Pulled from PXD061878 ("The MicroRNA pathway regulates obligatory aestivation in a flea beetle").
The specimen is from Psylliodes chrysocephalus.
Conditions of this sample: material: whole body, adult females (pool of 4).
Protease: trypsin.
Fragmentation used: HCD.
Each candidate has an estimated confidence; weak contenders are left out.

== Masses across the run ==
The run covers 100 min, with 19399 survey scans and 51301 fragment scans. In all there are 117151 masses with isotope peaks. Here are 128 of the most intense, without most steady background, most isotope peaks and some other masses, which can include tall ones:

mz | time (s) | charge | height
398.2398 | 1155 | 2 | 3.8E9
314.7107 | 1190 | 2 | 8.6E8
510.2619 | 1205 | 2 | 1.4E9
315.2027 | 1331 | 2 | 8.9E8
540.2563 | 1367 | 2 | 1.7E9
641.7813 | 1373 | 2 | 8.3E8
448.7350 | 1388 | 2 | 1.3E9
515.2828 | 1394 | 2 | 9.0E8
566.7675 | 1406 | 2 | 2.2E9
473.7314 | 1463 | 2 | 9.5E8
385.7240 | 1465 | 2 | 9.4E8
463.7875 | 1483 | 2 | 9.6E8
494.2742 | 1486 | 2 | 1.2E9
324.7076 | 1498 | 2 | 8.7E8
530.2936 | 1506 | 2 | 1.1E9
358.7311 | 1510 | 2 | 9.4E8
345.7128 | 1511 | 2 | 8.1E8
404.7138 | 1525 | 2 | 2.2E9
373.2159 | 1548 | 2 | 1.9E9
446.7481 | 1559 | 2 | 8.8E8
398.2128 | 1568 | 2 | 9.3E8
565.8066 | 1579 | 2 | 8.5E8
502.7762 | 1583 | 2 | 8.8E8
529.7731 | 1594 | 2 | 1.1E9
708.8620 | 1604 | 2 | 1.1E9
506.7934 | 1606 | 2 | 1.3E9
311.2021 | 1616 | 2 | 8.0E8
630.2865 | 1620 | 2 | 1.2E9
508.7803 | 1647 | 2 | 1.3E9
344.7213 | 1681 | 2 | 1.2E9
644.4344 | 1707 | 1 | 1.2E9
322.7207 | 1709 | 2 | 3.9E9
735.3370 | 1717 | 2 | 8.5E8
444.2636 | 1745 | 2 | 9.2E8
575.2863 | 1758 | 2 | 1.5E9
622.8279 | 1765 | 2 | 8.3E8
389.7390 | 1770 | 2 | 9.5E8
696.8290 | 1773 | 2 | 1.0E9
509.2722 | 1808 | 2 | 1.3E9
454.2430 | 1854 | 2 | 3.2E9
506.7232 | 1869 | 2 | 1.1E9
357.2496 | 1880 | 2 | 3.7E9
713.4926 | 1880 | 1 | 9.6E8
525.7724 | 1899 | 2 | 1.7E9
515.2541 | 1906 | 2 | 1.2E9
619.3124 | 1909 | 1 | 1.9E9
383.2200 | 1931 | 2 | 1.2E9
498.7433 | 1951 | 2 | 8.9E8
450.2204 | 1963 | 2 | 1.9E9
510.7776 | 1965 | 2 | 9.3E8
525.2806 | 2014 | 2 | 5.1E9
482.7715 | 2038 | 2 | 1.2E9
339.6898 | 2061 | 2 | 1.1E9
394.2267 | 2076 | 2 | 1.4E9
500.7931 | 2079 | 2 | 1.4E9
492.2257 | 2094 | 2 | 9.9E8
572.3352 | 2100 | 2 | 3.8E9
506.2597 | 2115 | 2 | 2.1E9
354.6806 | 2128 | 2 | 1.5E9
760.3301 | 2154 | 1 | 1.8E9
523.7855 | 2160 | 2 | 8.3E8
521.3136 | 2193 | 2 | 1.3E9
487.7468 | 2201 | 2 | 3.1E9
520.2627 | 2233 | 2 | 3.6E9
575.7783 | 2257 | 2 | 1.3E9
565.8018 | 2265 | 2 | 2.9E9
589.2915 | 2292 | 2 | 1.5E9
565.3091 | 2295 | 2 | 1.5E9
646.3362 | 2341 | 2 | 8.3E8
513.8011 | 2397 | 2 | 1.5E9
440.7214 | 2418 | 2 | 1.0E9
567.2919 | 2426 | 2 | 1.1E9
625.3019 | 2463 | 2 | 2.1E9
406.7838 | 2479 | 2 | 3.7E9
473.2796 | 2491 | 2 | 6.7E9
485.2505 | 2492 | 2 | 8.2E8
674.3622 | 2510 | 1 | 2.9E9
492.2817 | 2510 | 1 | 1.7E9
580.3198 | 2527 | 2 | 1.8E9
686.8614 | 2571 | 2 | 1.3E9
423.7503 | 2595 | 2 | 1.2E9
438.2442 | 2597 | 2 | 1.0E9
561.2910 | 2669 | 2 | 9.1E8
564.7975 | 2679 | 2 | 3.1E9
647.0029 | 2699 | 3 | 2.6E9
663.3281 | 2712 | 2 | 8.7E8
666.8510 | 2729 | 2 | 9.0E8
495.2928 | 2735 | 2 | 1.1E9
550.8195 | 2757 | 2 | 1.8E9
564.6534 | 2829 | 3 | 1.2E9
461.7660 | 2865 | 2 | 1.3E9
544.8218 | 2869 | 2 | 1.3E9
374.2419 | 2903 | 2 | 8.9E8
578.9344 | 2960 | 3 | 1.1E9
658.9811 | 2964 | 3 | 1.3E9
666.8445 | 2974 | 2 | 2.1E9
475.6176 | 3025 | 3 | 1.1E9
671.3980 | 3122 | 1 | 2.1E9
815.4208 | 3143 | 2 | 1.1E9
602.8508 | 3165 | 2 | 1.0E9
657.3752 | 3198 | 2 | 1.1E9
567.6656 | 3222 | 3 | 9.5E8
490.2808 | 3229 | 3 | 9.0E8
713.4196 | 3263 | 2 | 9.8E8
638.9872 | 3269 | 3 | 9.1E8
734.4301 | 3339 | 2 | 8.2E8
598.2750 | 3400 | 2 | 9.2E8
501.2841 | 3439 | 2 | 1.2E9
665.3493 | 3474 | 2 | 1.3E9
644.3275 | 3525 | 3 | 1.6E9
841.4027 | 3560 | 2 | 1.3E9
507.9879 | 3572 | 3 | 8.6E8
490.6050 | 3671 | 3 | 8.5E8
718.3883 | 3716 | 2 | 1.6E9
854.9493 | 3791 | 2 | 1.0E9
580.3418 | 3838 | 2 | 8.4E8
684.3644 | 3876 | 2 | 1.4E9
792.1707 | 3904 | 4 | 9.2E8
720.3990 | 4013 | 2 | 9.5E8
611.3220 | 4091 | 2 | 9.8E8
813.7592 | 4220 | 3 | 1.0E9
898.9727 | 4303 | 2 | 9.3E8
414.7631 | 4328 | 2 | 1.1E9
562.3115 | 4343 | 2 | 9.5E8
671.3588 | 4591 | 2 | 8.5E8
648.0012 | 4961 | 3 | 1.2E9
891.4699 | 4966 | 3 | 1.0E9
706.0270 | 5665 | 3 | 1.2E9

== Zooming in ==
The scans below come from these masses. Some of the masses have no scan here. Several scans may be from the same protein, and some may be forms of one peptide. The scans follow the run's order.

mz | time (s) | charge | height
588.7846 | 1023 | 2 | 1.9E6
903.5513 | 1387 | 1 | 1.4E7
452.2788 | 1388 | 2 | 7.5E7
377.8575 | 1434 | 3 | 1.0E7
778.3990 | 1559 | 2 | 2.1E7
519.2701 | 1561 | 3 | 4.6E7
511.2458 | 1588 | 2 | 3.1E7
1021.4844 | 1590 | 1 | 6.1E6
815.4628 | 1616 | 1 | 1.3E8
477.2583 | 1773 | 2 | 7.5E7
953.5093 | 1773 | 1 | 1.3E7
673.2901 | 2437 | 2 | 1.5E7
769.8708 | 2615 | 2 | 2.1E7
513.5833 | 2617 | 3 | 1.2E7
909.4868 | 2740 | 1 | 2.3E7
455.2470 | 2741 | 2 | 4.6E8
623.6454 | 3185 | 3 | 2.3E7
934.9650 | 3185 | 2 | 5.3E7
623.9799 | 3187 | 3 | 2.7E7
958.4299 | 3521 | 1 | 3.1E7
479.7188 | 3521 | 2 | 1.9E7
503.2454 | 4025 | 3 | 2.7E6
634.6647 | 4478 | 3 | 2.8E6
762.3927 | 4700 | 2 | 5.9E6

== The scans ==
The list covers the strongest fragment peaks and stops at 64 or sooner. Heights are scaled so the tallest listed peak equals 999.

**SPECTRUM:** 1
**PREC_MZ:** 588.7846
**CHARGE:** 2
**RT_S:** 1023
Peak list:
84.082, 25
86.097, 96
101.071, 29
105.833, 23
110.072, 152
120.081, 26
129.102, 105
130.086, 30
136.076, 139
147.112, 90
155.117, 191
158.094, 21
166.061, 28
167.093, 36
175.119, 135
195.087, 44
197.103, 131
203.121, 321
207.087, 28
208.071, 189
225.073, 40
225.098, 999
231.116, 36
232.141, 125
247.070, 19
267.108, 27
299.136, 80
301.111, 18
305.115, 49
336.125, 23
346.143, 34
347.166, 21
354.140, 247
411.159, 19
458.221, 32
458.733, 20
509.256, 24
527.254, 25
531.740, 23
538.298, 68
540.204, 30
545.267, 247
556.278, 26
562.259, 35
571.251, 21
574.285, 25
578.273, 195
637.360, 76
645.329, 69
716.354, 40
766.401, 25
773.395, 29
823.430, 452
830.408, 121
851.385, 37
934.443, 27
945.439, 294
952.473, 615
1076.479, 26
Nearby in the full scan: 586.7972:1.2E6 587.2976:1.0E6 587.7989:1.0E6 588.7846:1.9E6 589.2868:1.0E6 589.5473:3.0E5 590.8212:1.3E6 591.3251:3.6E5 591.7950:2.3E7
Marked peaks: 175.119 y(1); 538.298 y(4); 637.360 y(5); 766.401 y(6); 823.430 y(7); 952.473 y(8); 545.267 y(9)^2+; 225.098 b(2); 354.140 b(3); 411.159 b(4); 540.204 b(5); 158.094 y(1)-NH3; 207.087 b(2)-H2O; 197.103 a(2); 267.108 internal HE; 86.097 immonium L/I; 110.072 immonium H; 136.076 immonium Y
Putative peptide: SHEGEVSYIR (almost certain, 99%)

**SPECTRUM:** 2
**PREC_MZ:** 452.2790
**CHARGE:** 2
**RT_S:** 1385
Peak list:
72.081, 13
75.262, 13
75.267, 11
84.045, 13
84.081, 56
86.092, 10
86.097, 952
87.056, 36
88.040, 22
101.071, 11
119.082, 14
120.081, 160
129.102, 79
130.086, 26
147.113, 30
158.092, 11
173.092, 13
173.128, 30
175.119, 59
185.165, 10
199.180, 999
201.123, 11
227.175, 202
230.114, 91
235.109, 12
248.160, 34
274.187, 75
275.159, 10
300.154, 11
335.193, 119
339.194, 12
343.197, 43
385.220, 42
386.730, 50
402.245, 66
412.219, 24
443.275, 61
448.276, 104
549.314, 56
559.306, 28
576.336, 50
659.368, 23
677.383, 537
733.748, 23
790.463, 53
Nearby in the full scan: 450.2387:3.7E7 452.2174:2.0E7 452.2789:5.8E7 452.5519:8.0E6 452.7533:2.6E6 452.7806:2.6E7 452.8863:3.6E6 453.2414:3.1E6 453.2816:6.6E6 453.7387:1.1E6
Marked peaks: 147.113 y(1); 248.160 y(2); 335.193 y(3); 448.276 y(4); 576.336 y(5); 677.383 y(6); 339.194 y(6)^2+; 790.463 y(7); 227.175 b(2); 129.102 y(1)-H2O; 130.086 y(1)-NH3; 559.306 y(5)-NH3; 659.368 y(6)-H2O; 386.730 y(7)-H2O^2+; 199.180 a(2); 443.275 prec-H2O^2+; 173.128 internal LS-CO; 201.123 internal LS; 230.114 internal TQ; 343.197 internal ITQ; 84.045 immonium Q-NH3; 84.081 immonium K-NH3; 86.097 immonium L/I; 101.071 immonium Q
Putative peptide: LITQLSTK (almost certain, 99%)

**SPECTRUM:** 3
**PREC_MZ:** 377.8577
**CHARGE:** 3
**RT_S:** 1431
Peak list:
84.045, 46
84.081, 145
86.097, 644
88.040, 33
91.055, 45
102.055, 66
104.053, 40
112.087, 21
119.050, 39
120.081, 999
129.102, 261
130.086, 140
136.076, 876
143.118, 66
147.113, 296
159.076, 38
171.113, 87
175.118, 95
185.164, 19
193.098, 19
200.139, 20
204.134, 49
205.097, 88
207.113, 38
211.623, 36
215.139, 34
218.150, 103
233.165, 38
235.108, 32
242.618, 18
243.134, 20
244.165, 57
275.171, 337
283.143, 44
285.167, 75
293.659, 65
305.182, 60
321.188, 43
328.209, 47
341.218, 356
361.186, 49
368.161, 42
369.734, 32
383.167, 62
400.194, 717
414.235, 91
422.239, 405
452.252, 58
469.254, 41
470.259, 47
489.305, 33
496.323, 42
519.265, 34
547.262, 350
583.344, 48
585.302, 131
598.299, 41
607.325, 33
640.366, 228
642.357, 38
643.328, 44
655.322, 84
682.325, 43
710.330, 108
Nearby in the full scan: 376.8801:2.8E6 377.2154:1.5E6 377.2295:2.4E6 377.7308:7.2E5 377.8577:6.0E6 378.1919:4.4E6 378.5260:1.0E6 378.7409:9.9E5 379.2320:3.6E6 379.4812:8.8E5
Marked peaks: 147.113 y(1); 218.150 y(2); 275.171 y(3); 422.239 y(4); 211.623 y(4)^2+; 585.302 y(5); 285.167 b(2); 400.194 b(3); 547.262 b(4); 710.330 b(5); 129.102 y(1)-H2O; 130.086 y(1)-NH3; 200.139 y(2)-H2O; 383.167 b(3)-NH3; 519.265 a(4); 205.097 internal FG; 368.161 internal YFG; 84.045 immonium Q-NH3; 84.081 immonium K-NH3; 88.040 immonium D; 112.087 immonium R-NH3; 120.081 immonium F; 136.076 immonium Y
Putative peptide: RQDFYFGAK (almost certain, 99%)

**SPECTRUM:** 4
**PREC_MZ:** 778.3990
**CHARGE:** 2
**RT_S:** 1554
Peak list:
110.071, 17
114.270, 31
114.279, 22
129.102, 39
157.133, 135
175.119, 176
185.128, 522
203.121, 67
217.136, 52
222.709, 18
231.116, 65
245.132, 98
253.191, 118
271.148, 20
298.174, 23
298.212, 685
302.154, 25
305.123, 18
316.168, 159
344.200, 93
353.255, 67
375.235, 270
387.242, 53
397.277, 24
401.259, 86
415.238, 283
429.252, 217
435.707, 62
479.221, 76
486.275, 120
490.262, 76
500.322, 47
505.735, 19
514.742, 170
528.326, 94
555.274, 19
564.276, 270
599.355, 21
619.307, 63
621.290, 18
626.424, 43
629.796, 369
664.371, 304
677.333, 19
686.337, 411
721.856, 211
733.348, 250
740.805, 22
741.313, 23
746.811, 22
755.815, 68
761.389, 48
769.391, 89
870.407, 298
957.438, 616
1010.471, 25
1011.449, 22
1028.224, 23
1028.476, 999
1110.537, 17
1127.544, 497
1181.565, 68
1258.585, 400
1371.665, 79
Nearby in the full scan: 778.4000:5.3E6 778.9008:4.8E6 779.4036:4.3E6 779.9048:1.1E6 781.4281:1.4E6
Marked peaks: 175.119 y(1); 375.235 y(3); 490.262 y(4); 619.307 y(5); 733.348 y(6); 870.407 y(7); 435.707 y(7)^2+; 957.438 y(8); 479.221 y(8)^2+; 1028.476 y(9); 514.742 y(9)^2+; 1127.544 y(10); 564.276 y(10)^2+; 1258.585 y(11); 629.796 y(11)^2+; 1371.665 y(12); 686.337 y(12)^2+; 721.856 y(13)^2+; 185.128 b(2); 298.212 b(3); 429.252 b(4); 528.326 b(5); 599.355 b(6); 1181.565 b(11); 1010.471 y(9)-H2O; 1011.449 y(9)-NH3; 505.735 y(9)-H2O^2+; 555.274 y(10)-H2O^2+; 677.333 y(12)-H2O^2+; 157.133 a(2); 401.259 a(4); 769.391 prec-H2O^2+; 203.121 internal MV-CO; 217.136 internal IM-CO; 231.116 internal MV; 245.132 internal IM; 302.154 internal MVA; 316.168 internal AIM; 344.200 internal IMV; 415.238 internal AIMV; 110.071 immonium H
Putative peptide: IAIMVASHNEDTVR (almost certain, 99%)

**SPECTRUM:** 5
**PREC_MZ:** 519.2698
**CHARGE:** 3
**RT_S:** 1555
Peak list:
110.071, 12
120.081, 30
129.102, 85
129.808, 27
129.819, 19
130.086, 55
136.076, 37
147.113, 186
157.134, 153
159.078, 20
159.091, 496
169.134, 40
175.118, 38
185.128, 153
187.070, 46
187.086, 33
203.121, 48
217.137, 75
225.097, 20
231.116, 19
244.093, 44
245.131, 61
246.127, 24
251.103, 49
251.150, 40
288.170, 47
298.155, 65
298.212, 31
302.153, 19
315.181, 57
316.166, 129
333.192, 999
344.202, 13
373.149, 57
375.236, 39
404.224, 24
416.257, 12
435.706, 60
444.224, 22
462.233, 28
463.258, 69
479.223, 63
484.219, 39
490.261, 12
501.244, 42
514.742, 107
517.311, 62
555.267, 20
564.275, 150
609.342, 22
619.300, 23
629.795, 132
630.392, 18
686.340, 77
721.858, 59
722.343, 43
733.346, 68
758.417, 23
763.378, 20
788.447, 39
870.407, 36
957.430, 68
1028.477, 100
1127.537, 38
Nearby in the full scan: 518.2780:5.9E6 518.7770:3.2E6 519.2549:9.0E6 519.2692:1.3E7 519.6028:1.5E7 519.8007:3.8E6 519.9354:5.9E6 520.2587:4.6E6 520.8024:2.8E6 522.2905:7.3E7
The same neutral mass as scan 4, in a different charge state and at about the same time. Shared peaks include scan 4's y(8)^2+, y(9), y(9)^2+, y(10), y(10)^2+, y(11)^2+, y(12)^2+ and y(13)^2+.
Marked peaks: 175.118 y(1); 375.236 y(3); 490.261 y(4); 619.300 y(5); 733.346 y(6); 870.407 y(7); 435.706 y(7)^2+; 957.430 y(8); 479.223 y(8)^2+; 1028.477 y(9); 514.742 y(9)^2+; 1127.537 y(10); 564.275 y(10)^2+; 629.795 y(11)^2+; 686.340 y(12)^2+; 721.858 y(13)^2+; 185.128 b(2); 298.212 b(3); 555.267 y(10)-H2O^2+; 157.134 a(2); 302.153 internal MVA; 316.166 internal AIM; 344.202 internal IMV; 110.071 immonium H
Putative peptide: IAIMVASHNEDTVR (almost certain, 99%)

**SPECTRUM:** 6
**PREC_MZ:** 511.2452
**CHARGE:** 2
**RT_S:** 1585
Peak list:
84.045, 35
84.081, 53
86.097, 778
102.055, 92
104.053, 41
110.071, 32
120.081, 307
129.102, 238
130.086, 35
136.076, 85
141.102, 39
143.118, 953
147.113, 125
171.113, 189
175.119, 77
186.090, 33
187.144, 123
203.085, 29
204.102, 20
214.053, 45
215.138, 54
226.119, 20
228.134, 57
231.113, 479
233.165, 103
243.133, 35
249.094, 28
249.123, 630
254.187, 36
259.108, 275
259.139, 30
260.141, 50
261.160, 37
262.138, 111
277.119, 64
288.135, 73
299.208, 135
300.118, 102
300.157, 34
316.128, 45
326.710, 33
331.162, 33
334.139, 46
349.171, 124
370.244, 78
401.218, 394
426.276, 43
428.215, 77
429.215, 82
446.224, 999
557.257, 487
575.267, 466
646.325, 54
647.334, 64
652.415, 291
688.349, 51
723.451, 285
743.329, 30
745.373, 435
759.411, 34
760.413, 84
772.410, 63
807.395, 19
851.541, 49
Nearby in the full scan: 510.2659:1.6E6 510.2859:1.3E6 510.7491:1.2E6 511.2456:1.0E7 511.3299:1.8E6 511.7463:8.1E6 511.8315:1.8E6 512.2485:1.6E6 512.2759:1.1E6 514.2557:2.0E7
Marked peaks: 147.113 y(1); 262.138 y(2); 349.171 y(3); 446.224 y(4); 575.267 y(5); 288.135 y(5)^2+; 688.349 y(6); 745.373 y(7); 277.119 b(2); 334.139 b(3); 129.102 y(1)-H2O; 130.086 y(1)-NH3; 331.162 y(3)-H2O; 428.215 y(4)-H2O; 557.257 y(5)-H2O; 259.108 b(2)-H2O; 316.128 b(3)-H2O; 429.215 b(4)-H2O; 102.055 a(1); 249.123 a(2); 143.118 internal GI-CO; 171.113 internal GI; 215.138 internal IE-CO; 243.133 internal IE; 300.118 internal PSD; 300.157 internal GIE; 84.045 immonium E-H2O; 84.081 immonium K-NH3; 86.097 immonium L/I; 120.081 immonium F
Putative peptide: EFGIEPSDK (almost certain, 99%)

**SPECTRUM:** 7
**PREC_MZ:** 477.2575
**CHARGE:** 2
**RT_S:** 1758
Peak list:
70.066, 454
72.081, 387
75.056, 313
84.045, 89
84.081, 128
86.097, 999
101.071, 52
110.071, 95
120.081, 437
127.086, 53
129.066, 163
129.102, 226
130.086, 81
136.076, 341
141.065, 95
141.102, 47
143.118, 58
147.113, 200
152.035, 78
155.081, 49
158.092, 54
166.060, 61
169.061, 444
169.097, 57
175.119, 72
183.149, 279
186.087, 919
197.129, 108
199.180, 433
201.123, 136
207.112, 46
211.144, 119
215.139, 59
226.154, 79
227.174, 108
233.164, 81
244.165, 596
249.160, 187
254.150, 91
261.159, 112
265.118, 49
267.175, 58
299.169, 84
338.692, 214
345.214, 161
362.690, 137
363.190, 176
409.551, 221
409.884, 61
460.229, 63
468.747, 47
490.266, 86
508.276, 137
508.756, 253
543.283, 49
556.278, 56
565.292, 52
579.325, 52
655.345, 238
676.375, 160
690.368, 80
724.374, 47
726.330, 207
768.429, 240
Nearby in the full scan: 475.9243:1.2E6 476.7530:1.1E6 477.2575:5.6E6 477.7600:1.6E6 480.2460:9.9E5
Marked peaks: 147.113 y(1); 244.165 y(2); 345.214 y(3); 508.276 y(4); 655.345 y(5); 768.429 y(6); 186.087 b(2); 299.169 b(3); 129.102 y(1)-H2O; 130.086 y(1)-NH3; 226.154 y(2)-H2O; 490.266 y(4)-H2O; 169.061 b(2)-NH3; 158.092 a(2); 468.747 prec-NH3^2+; 233.164 internal LF-CO; 261.159 internal LF; 265.118 internal YT; 70.066 immonium P; 84.045 immonium Q-NH3; 84.081 immonium K-NH3; 86.097 immonium L/I; 101.071 immonium Q; 120.081 immonium F; 136.076 immonium Y
Putative peptide: GQLFYTPK (almost certain, 99%)

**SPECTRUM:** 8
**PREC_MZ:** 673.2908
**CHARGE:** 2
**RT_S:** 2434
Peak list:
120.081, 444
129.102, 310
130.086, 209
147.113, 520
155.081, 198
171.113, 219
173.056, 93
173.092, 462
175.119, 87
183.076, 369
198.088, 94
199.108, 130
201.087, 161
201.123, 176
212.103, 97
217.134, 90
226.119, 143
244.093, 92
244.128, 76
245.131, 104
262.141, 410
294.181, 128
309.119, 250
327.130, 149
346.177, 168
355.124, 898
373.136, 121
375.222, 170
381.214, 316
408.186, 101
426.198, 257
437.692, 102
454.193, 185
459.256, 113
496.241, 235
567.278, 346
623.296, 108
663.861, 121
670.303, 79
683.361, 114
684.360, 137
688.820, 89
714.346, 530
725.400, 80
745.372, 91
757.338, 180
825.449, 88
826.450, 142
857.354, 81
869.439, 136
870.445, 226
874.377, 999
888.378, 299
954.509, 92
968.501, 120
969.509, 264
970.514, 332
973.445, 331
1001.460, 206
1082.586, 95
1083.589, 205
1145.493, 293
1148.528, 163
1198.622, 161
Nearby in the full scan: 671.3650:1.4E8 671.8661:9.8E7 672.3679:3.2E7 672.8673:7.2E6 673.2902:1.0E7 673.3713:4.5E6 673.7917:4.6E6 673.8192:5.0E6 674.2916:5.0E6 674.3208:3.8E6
Marked peaks: 147.113 y(1); 294.181 y(2); 381.214 y(3); 496.241 y(4); 567.278 y(5); 714.346 y(6); 874.377 y(7); 437.692 y(7)^2+; 973.445 y(8); 1145.493 y(10); 201.087 b(2); 373.136 b(4); 129.102 y(1)-H2O; 130.086 y(1)-NH3; 857.354 y(7)-NH3; 183.076 b(2)-H2O; 355.124 b(4)-H2O; 454.193 b(5)-H2O; 173.092 a(2); 173.056 internal GD; 244.093 internal AGD; 120.081 immonium F
Putative peptide: EAGDVC[+57.0215]FADSFK (almost certain, 99%)
Looks chimeric with: TPFLMSGTDYSK (2+), giving 199.108 b(2); 346.177 b(3); 670.303 y(6); 757.338 y(7); 888.378 y(8); 1001.460 y(9); 1148.528 y(10)

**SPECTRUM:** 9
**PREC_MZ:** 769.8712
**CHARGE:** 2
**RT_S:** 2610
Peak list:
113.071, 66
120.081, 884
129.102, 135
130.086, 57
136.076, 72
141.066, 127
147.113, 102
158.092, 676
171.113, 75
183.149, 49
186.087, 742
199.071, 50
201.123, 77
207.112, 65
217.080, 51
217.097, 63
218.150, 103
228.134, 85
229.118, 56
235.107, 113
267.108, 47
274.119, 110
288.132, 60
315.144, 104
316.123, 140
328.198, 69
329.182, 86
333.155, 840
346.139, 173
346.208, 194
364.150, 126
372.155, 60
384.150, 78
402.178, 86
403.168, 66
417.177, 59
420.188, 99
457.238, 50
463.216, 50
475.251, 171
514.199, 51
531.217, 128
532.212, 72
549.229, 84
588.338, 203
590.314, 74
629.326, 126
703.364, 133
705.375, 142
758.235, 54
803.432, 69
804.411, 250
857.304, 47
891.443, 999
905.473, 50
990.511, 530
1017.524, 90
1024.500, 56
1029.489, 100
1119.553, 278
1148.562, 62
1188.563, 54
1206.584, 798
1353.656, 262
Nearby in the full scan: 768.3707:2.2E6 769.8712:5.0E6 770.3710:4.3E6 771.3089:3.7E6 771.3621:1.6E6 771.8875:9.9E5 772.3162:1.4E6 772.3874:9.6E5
Marked peaks: 147.113 y(1); 218.150 y(2); 346.208 y(3); 475.251 y(4); 588.338 y(5); 703.364 y(6); 804.411 y(7); 891.443 y(8); 990.511 y(9); 1119.553 y(10); 1206.584 y(11); 1353.656 y(12); 186.087 b(2); 333.155 b(3); 420.188 b(4); 549.229 b(5); 129.102 y(1)-H2O; 130.086 y(1)-NH3; 201.123 y(2)-NH3; 328.198 y(3)-H2O; 329.182 y(3)-NH3; 457.238 y(4)-H2O; 315.144 b(3)-H2O; 402.178 b(4)-H2O; 531.217 b(5)-H2O; 158.092 a(2); 207.112 internal FS-CO; 217.097 internal FS-H2O; 229.118 internal EV; 235.107 internal FS; 346.139 internal FSE-H2O; 364.150 internal FSE; 463.216 internal FSEV; 120.081 immonium F
Putative peptide: NAFSEVSTDLEQAK (almost certain, 99%)

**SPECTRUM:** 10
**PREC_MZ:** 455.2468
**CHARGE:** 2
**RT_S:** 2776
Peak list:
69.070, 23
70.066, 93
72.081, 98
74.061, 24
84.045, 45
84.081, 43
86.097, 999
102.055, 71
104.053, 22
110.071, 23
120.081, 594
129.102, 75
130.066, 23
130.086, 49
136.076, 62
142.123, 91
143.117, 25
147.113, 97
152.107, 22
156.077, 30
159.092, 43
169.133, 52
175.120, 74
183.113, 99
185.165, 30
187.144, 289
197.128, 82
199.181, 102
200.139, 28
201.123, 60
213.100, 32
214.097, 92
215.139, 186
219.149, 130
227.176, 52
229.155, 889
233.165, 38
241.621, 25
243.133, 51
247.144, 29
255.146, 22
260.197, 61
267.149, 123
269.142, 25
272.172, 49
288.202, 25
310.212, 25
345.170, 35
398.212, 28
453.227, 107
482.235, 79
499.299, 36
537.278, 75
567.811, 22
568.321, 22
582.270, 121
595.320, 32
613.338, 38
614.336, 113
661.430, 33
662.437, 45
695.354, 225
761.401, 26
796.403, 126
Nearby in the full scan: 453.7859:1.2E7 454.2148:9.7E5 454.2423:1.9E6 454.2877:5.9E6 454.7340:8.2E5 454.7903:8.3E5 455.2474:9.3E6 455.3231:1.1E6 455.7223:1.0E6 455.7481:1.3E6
Marked peaks: 175.120 y(1); 453.227 y(3); 582.270 y(4); 695.354 y(5); 796.403 y(6); 215.139 b(2); 197.128 b(2)-H2O; 310.212 b(3)-H2O; 187.144 a(2); 243.133 internal LE; 74.061 immonium T; 84.045 immonium E-H2O; 86.097 immonium L/I; 102.055 immonium E; 104.053 immonium M; 120.081 immonium F
Putative peptide: ITLEFMR (almost certain, 99%)

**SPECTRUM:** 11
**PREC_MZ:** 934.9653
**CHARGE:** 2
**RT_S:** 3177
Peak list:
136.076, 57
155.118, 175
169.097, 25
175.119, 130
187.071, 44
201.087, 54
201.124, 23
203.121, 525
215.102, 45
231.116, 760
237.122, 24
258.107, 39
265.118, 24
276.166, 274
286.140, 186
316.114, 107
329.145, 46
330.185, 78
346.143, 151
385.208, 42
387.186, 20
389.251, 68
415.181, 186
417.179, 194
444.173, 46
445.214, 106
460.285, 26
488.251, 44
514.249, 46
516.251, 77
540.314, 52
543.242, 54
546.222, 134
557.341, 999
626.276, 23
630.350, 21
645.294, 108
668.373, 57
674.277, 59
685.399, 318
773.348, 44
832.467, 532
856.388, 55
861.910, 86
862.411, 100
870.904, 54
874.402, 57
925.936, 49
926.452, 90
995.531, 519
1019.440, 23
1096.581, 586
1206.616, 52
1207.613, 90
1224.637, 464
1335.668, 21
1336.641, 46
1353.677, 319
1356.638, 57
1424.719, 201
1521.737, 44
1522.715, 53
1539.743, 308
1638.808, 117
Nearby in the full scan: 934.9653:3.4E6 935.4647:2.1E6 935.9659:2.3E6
Marked peaks: 175.119 y(1); 276.166 y(2); 389.251 y(3); 460.285 y(4); 557.341 y(5); 685.399 y(6); 832.467 y(7); 995.531 y(8); 1096.581 y(9); 1224.637 y(10); 1353.677 y(11); 1424.719 y(12); 1539.743 y(13); 1638.808 y(14); 231.116 b(2); 330.185 b(3); 445.214 b(4); 516.251 b(5); 645.294 b(6); 773.348 b(7); 874.402 b(8); 540.314 y(5)-NH3; 668.373 y(6)-NH3; 1206.616 y(10)-H2O; 1207.613 y(10)-NH3; 1335.668 y(11)-H2O; 1521.737 y(13)-H2O; 1522.715 y(13)-NH3; 856.388 b(8)-H2O; 203.121 a(2); 488.251 a(5); 926.452 prec-NH3^2+; 169.097 internal PA; 187.071 internal DA; 201.087 internal AE; 215.102 internal VD; 237.122 internal TY-CO; 258.107 internal EQ; 265.118 internal TY; 286.140 internal VDA; 316.114 internal DAE; 329.145 internal AEQ; 346.143 internal MVD; 415.181 internal VDAE; 417.179 internal MVDA; 444.173 internal DAEQ; 136.076 immonium Y
Putative peptide: VMVDAEQTYFQPAITR (almost certain, 99%)

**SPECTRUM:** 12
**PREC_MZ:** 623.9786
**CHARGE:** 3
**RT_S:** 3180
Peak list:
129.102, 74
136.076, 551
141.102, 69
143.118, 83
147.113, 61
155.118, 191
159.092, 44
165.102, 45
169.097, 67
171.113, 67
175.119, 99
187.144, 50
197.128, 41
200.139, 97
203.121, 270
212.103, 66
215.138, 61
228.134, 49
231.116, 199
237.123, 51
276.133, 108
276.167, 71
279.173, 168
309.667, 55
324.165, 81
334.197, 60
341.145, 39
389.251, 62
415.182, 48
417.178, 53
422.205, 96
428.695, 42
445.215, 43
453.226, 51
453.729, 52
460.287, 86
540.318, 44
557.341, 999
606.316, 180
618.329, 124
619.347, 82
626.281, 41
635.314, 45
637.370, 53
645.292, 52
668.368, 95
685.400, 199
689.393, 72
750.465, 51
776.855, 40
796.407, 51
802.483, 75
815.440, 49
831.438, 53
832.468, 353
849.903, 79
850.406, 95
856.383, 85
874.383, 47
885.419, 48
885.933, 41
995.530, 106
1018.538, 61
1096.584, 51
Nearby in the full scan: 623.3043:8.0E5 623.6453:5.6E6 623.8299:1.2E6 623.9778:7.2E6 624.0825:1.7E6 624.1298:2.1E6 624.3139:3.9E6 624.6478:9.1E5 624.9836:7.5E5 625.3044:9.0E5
Marked peaks: 175.119 y(1); 276.167 y(2); 389.251 y(3); 460.287 y(4); 557.341 y(5); 279.173 y(5)^2+; 685.400 y(6); 832.468 y(7); 995.530 y(8); 1096.584 y(9); 885.419 y(15)^2+; 231.116 b(2); 445.215 b(4); 645.292 b(6); 540.318 y(5)-NH3; 668.368 y(6)-NH3; 334.197 y(6)-H2O^2+; 815.440 y(7)-NH3; 856.383 b(8)-H2O; 203.121 a(2); 141.102 internal PA-CO; 169.097 internal PA; 187.144 internal IT-CO; 197.128 internal IT-H2O; 215.138 internal IT; 276.133 internal FQ; 415.182 internal VDAE; 417.178 internal MVDA; 136.076 immonium Y
Putative peptide: VMVDAEQTYFQPAITR as its M+1 isotope (almost certain, 99%)

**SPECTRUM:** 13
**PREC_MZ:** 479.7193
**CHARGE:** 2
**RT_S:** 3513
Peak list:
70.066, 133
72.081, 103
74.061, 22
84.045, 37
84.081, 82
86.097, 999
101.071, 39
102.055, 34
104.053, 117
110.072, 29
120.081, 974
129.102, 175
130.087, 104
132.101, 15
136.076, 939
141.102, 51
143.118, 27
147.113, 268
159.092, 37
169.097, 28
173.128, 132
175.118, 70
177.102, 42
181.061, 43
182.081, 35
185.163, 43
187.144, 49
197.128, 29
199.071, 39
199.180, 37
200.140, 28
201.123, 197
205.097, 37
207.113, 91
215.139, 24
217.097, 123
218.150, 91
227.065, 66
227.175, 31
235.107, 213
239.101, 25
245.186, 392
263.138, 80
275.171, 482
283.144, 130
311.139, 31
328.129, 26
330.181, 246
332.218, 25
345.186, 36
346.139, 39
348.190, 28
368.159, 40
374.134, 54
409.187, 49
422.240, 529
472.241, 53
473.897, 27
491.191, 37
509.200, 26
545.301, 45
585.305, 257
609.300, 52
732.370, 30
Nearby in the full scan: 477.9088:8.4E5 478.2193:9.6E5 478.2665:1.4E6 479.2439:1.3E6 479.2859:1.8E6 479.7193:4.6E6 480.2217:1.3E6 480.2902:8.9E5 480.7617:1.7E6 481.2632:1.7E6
Relative to scan 3, the neutral mass is about 173.13 Da lighter. The peaks in common include scan 3's y(1), y(2), y(3), y(4) and y(5). Shifted by that mass: scan 3's b(3) to 227.065 (b(2) here), b(4) to 374.134 (b(3) here).
Marked peaks: 147.113 y(1); 218.150 y(2); 275.171 y(3); 422.240 y(4); 585.305 y(5); 732.370 y(6); 227.065 b(2); 374.134 b(3); 129.102 y(1)-H2O; 130.087 y(1)-NH3; 200.140 y(2)-H2O; 201.123 y(2)-NH3; 84.045 a(1); 199.071 a(2); 346.139 a(3); 177.102 internal FG-CO; 205.097 internal FG; 283.144 internal FY-CO; 311.139 internal FY; 368.159 internal YFG; 84.081 immonium K-NH3; 101.071 immonium Q; 120.081 immonium F; 136.076 immonium Y
Putative peptide: [-17.0265]-QDFYFGAK (almost certain, 99%)

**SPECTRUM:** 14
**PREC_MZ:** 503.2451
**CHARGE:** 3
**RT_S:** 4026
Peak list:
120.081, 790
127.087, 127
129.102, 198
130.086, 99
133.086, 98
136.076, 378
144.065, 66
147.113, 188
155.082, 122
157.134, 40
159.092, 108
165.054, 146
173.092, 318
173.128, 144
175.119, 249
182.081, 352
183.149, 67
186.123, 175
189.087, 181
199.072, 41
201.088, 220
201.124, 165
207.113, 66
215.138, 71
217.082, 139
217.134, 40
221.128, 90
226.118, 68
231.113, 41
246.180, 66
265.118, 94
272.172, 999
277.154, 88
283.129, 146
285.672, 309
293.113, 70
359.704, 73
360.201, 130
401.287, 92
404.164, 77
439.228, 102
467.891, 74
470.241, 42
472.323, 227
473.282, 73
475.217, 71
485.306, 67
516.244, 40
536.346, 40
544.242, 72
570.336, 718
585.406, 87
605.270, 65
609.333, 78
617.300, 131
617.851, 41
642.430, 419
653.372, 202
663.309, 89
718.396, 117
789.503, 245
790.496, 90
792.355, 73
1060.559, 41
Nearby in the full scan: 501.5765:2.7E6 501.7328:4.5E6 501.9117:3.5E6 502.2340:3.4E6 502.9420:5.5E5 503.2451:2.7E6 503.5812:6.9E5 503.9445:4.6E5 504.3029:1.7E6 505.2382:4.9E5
Marked peaks: 175.119 y(1); 272.172 y(2); 516.244 y(4); 663.309 y(5); 792.355 y(6); 155.082 b(2); 470.241 b(5); 617.300 b(6); 127.087 a(2); 120.081 immonium F
Putative peptide: GPPFAFVEFEDPR (almost certain, 99%)

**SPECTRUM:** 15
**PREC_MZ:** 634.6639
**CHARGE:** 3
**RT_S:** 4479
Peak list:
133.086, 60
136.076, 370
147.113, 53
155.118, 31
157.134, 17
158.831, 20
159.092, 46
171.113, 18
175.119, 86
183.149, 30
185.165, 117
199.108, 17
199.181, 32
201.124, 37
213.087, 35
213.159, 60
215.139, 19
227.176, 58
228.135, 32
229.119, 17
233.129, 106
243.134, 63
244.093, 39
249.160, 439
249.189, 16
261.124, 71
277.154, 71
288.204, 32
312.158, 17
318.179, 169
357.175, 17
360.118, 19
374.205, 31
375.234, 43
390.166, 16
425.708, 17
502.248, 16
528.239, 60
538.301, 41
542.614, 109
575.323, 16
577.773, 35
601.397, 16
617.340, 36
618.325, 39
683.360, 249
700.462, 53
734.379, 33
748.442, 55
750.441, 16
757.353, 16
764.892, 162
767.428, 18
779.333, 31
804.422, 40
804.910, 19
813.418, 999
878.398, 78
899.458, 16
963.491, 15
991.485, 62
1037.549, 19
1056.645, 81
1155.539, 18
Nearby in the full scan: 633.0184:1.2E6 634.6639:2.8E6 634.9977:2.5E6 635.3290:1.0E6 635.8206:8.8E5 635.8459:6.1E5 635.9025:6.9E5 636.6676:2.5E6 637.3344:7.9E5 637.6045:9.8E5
Marked peaks: 175.119 y(1); 375.234 y(3); 538.301 y(4); 318.179 y(5)^2+; 748.442 y(6); 683.360 y(12)^2+; 764.892 y(13)^2+; 813.418 y(14)^2+; 542.614 y(14)^3+; 277.154 b(2); 374.205 b(3); 617.340 y(5)-H2O; 618.325 y(5)-NH3; 804.422 y(14)-H2O^2+; 804.910 y(14)-NH3^2+; 249.160 a(2); 185.165 internal VL-CO; 201.124 internal LS; 213.159 internal VL; 233.129 internal PY-CO; 261.124 internal PY; 136.076 immonium Y
Putative peptide: YIPYGPVNEVLPYLSR plus a sodium ion in place of a proton (+21.982 Da), site not determined (highly likely, 90%)

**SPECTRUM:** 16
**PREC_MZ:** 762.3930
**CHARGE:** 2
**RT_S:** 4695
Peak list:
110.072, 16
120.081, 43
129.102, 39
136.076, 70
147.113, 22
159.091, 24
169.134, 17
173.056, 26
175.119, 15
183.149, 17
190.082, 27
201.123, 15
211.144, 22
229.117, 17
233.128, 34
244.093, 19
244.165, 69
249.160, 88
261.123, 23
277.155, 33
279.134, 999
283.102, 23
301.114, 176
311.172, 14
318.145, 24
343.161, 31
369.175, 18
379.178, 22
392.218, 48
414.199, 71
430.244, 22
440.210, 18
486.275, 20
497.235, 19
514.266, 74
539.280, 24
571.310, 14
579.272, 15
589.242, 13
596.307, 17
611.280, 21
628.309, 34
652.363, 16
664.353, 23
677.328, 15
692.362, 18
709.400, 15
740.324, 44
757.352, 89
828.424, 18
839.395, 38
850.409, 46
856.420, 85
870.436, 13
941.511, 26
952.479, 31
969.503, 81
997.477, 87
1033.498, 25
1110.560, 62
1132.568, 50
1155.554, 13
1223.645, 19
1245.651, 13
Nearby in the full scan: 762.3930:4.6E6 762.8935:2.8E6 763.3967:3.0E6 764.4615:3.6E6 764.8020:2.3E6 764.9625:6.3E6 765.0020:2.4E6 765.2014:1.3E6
Marked peaks: 279.134 y(2); 392.218 y(3); 277.155 b(2); 1033.498 b(9); 1132.568 b(10); 1245.651 b(11); 261.123 y(2)-H2O; 969.503 y(9)-H2O; 249.160 a(2); 183.149 internal IP-CO; 201.123 internal EV-CO; 211.144 internal IP; 229.117 internal EV; 244.093 internal NE; 311.172 internal PVN; 318.145 internal PYG; 343.161 internal VNE; 514.266 internal PYGPV; 539.280 internal PVNEV; 628.309 internal PYGPVN; 652.363 internal PVNEVL; 136.076 immonium Y
Putative peptide: YIPYGPVNEVLPY (more likely than not, 65%)

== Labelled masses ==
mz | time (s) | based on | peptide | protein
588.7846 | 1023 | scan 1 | SHEGEVSYIR | RRM domain-containing protein (A0A9P0CNZ3)
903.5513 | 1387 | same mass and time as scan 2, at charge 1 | LITQLSTK | Proline dehydrogenase (A0A9P0D8L2)
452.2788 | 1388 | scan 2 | LITQLSTK | Proline dehydrogenase (A0A9P0D8L2)
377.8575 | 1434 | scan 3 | RQDFYFGAK | Proline dehydrogenase (A0A9P0D8L2)
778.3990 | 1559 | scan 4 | IAIMVASHNEDTVR | Proline dehydrogenase (A0A9P0D8L2)
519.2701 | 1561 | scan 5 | IAIMVASHNEDTVR | Proline dehydrogenase (A0A9P0D8L2)
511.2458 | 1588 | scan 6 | EFGIEPSDK | Proline dehydrogenase (A0A9P0D8L2)
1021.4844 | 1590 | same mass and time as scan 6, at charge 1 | EFGIEPSDK | Proline dehydrogenase (A0A9P0D8L2)
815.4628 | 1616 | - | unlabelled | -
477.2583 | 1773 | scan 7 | GQLFYTPK | Proline dehydrogenase (A0A9P0D8L2)
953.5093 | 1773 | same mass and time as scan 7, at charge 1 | GQLFYTPK | Proline dehydrogenase (A0A9P0D8L2)
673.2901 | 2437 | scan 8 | EAGDVC[+57.0215]FADSFK | RRM domain-containing protein (A0A9P0CNZ3)
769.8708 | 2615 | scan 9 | NAFSEVSTDLEQAK | Proline dehydrogenase (A0A9P0D8L2)
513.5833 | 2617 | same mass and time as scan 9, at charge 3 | NAFSEVSTDLEQAK | Proline dehydrogenase (A0A9P0D8L2)
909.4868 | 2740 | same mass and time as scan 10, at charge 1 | ITLEFMR | Proline dehydrogenase (A0A9P0D8L2)
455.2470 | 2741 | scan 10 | ITLEFMR | Proline dehydrogenase (A0A9P0D8L2)
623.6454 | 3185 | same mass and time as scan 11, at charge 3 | VMVDAEQTYFQPAITR | Proline dehydrogenase (A0A9P0D8L2)
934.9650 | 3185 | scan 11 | VMVDAEQTYFQPAITR | Proline dehydrogenase (A0A9P0D8L2)
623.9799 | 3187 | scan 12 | VMVDAEQTYFQPAITR as its M+1 isotope | Proline dehydrogenase (A0A9P0D8L2)
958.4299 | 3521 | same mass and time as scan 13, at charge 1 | [-17.0265]-QDFYFGAK | Proline dehydrogenase (A0A9P0D8L2)
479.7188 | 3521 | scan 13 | [-17.0265]-QDFYFGAK | Proline dehydrogenase (A0A9P0D8L2)
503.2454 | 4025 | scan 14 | GPPFAFVEFEDPR | RRM domain-containing protein (A0A9P0CNZ3)
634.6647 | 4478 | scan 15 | YIPYGPVNEVLPYLSR and a sodium ion in place of a proton (+21.982 Da), position not fixed by the fragments | Proline dehydrogenase (A0A9P0D8L2)
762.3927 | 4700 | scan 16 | YIPYGPVNEVLPY (uncertain) | Proline dehydrogenase (A0A9P0D8L2), if the peptide is right

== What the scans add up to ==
- Scans 1, 8 and 14: 3 peptides of RRM domain-containing protein (PSYICH_LOCUS3405, A0A9P0CNZ3). These scans cover residues 45-57, 141-152 and 180-189 of its 234 residues.
- Scans 2, 3, 4, 5, 6, 7, 9, 10, 11, 12, 13 and 15: 10 peptides of Proline dehydrogenase (PSYICH_LOCUS14308, A0A9P0D8L2). These scans cover residues 357-364, 390-412, 431-453, 510-523, 531-539, 567-582 and 612-619 of its 625 residues. Scan 16 may belong here too.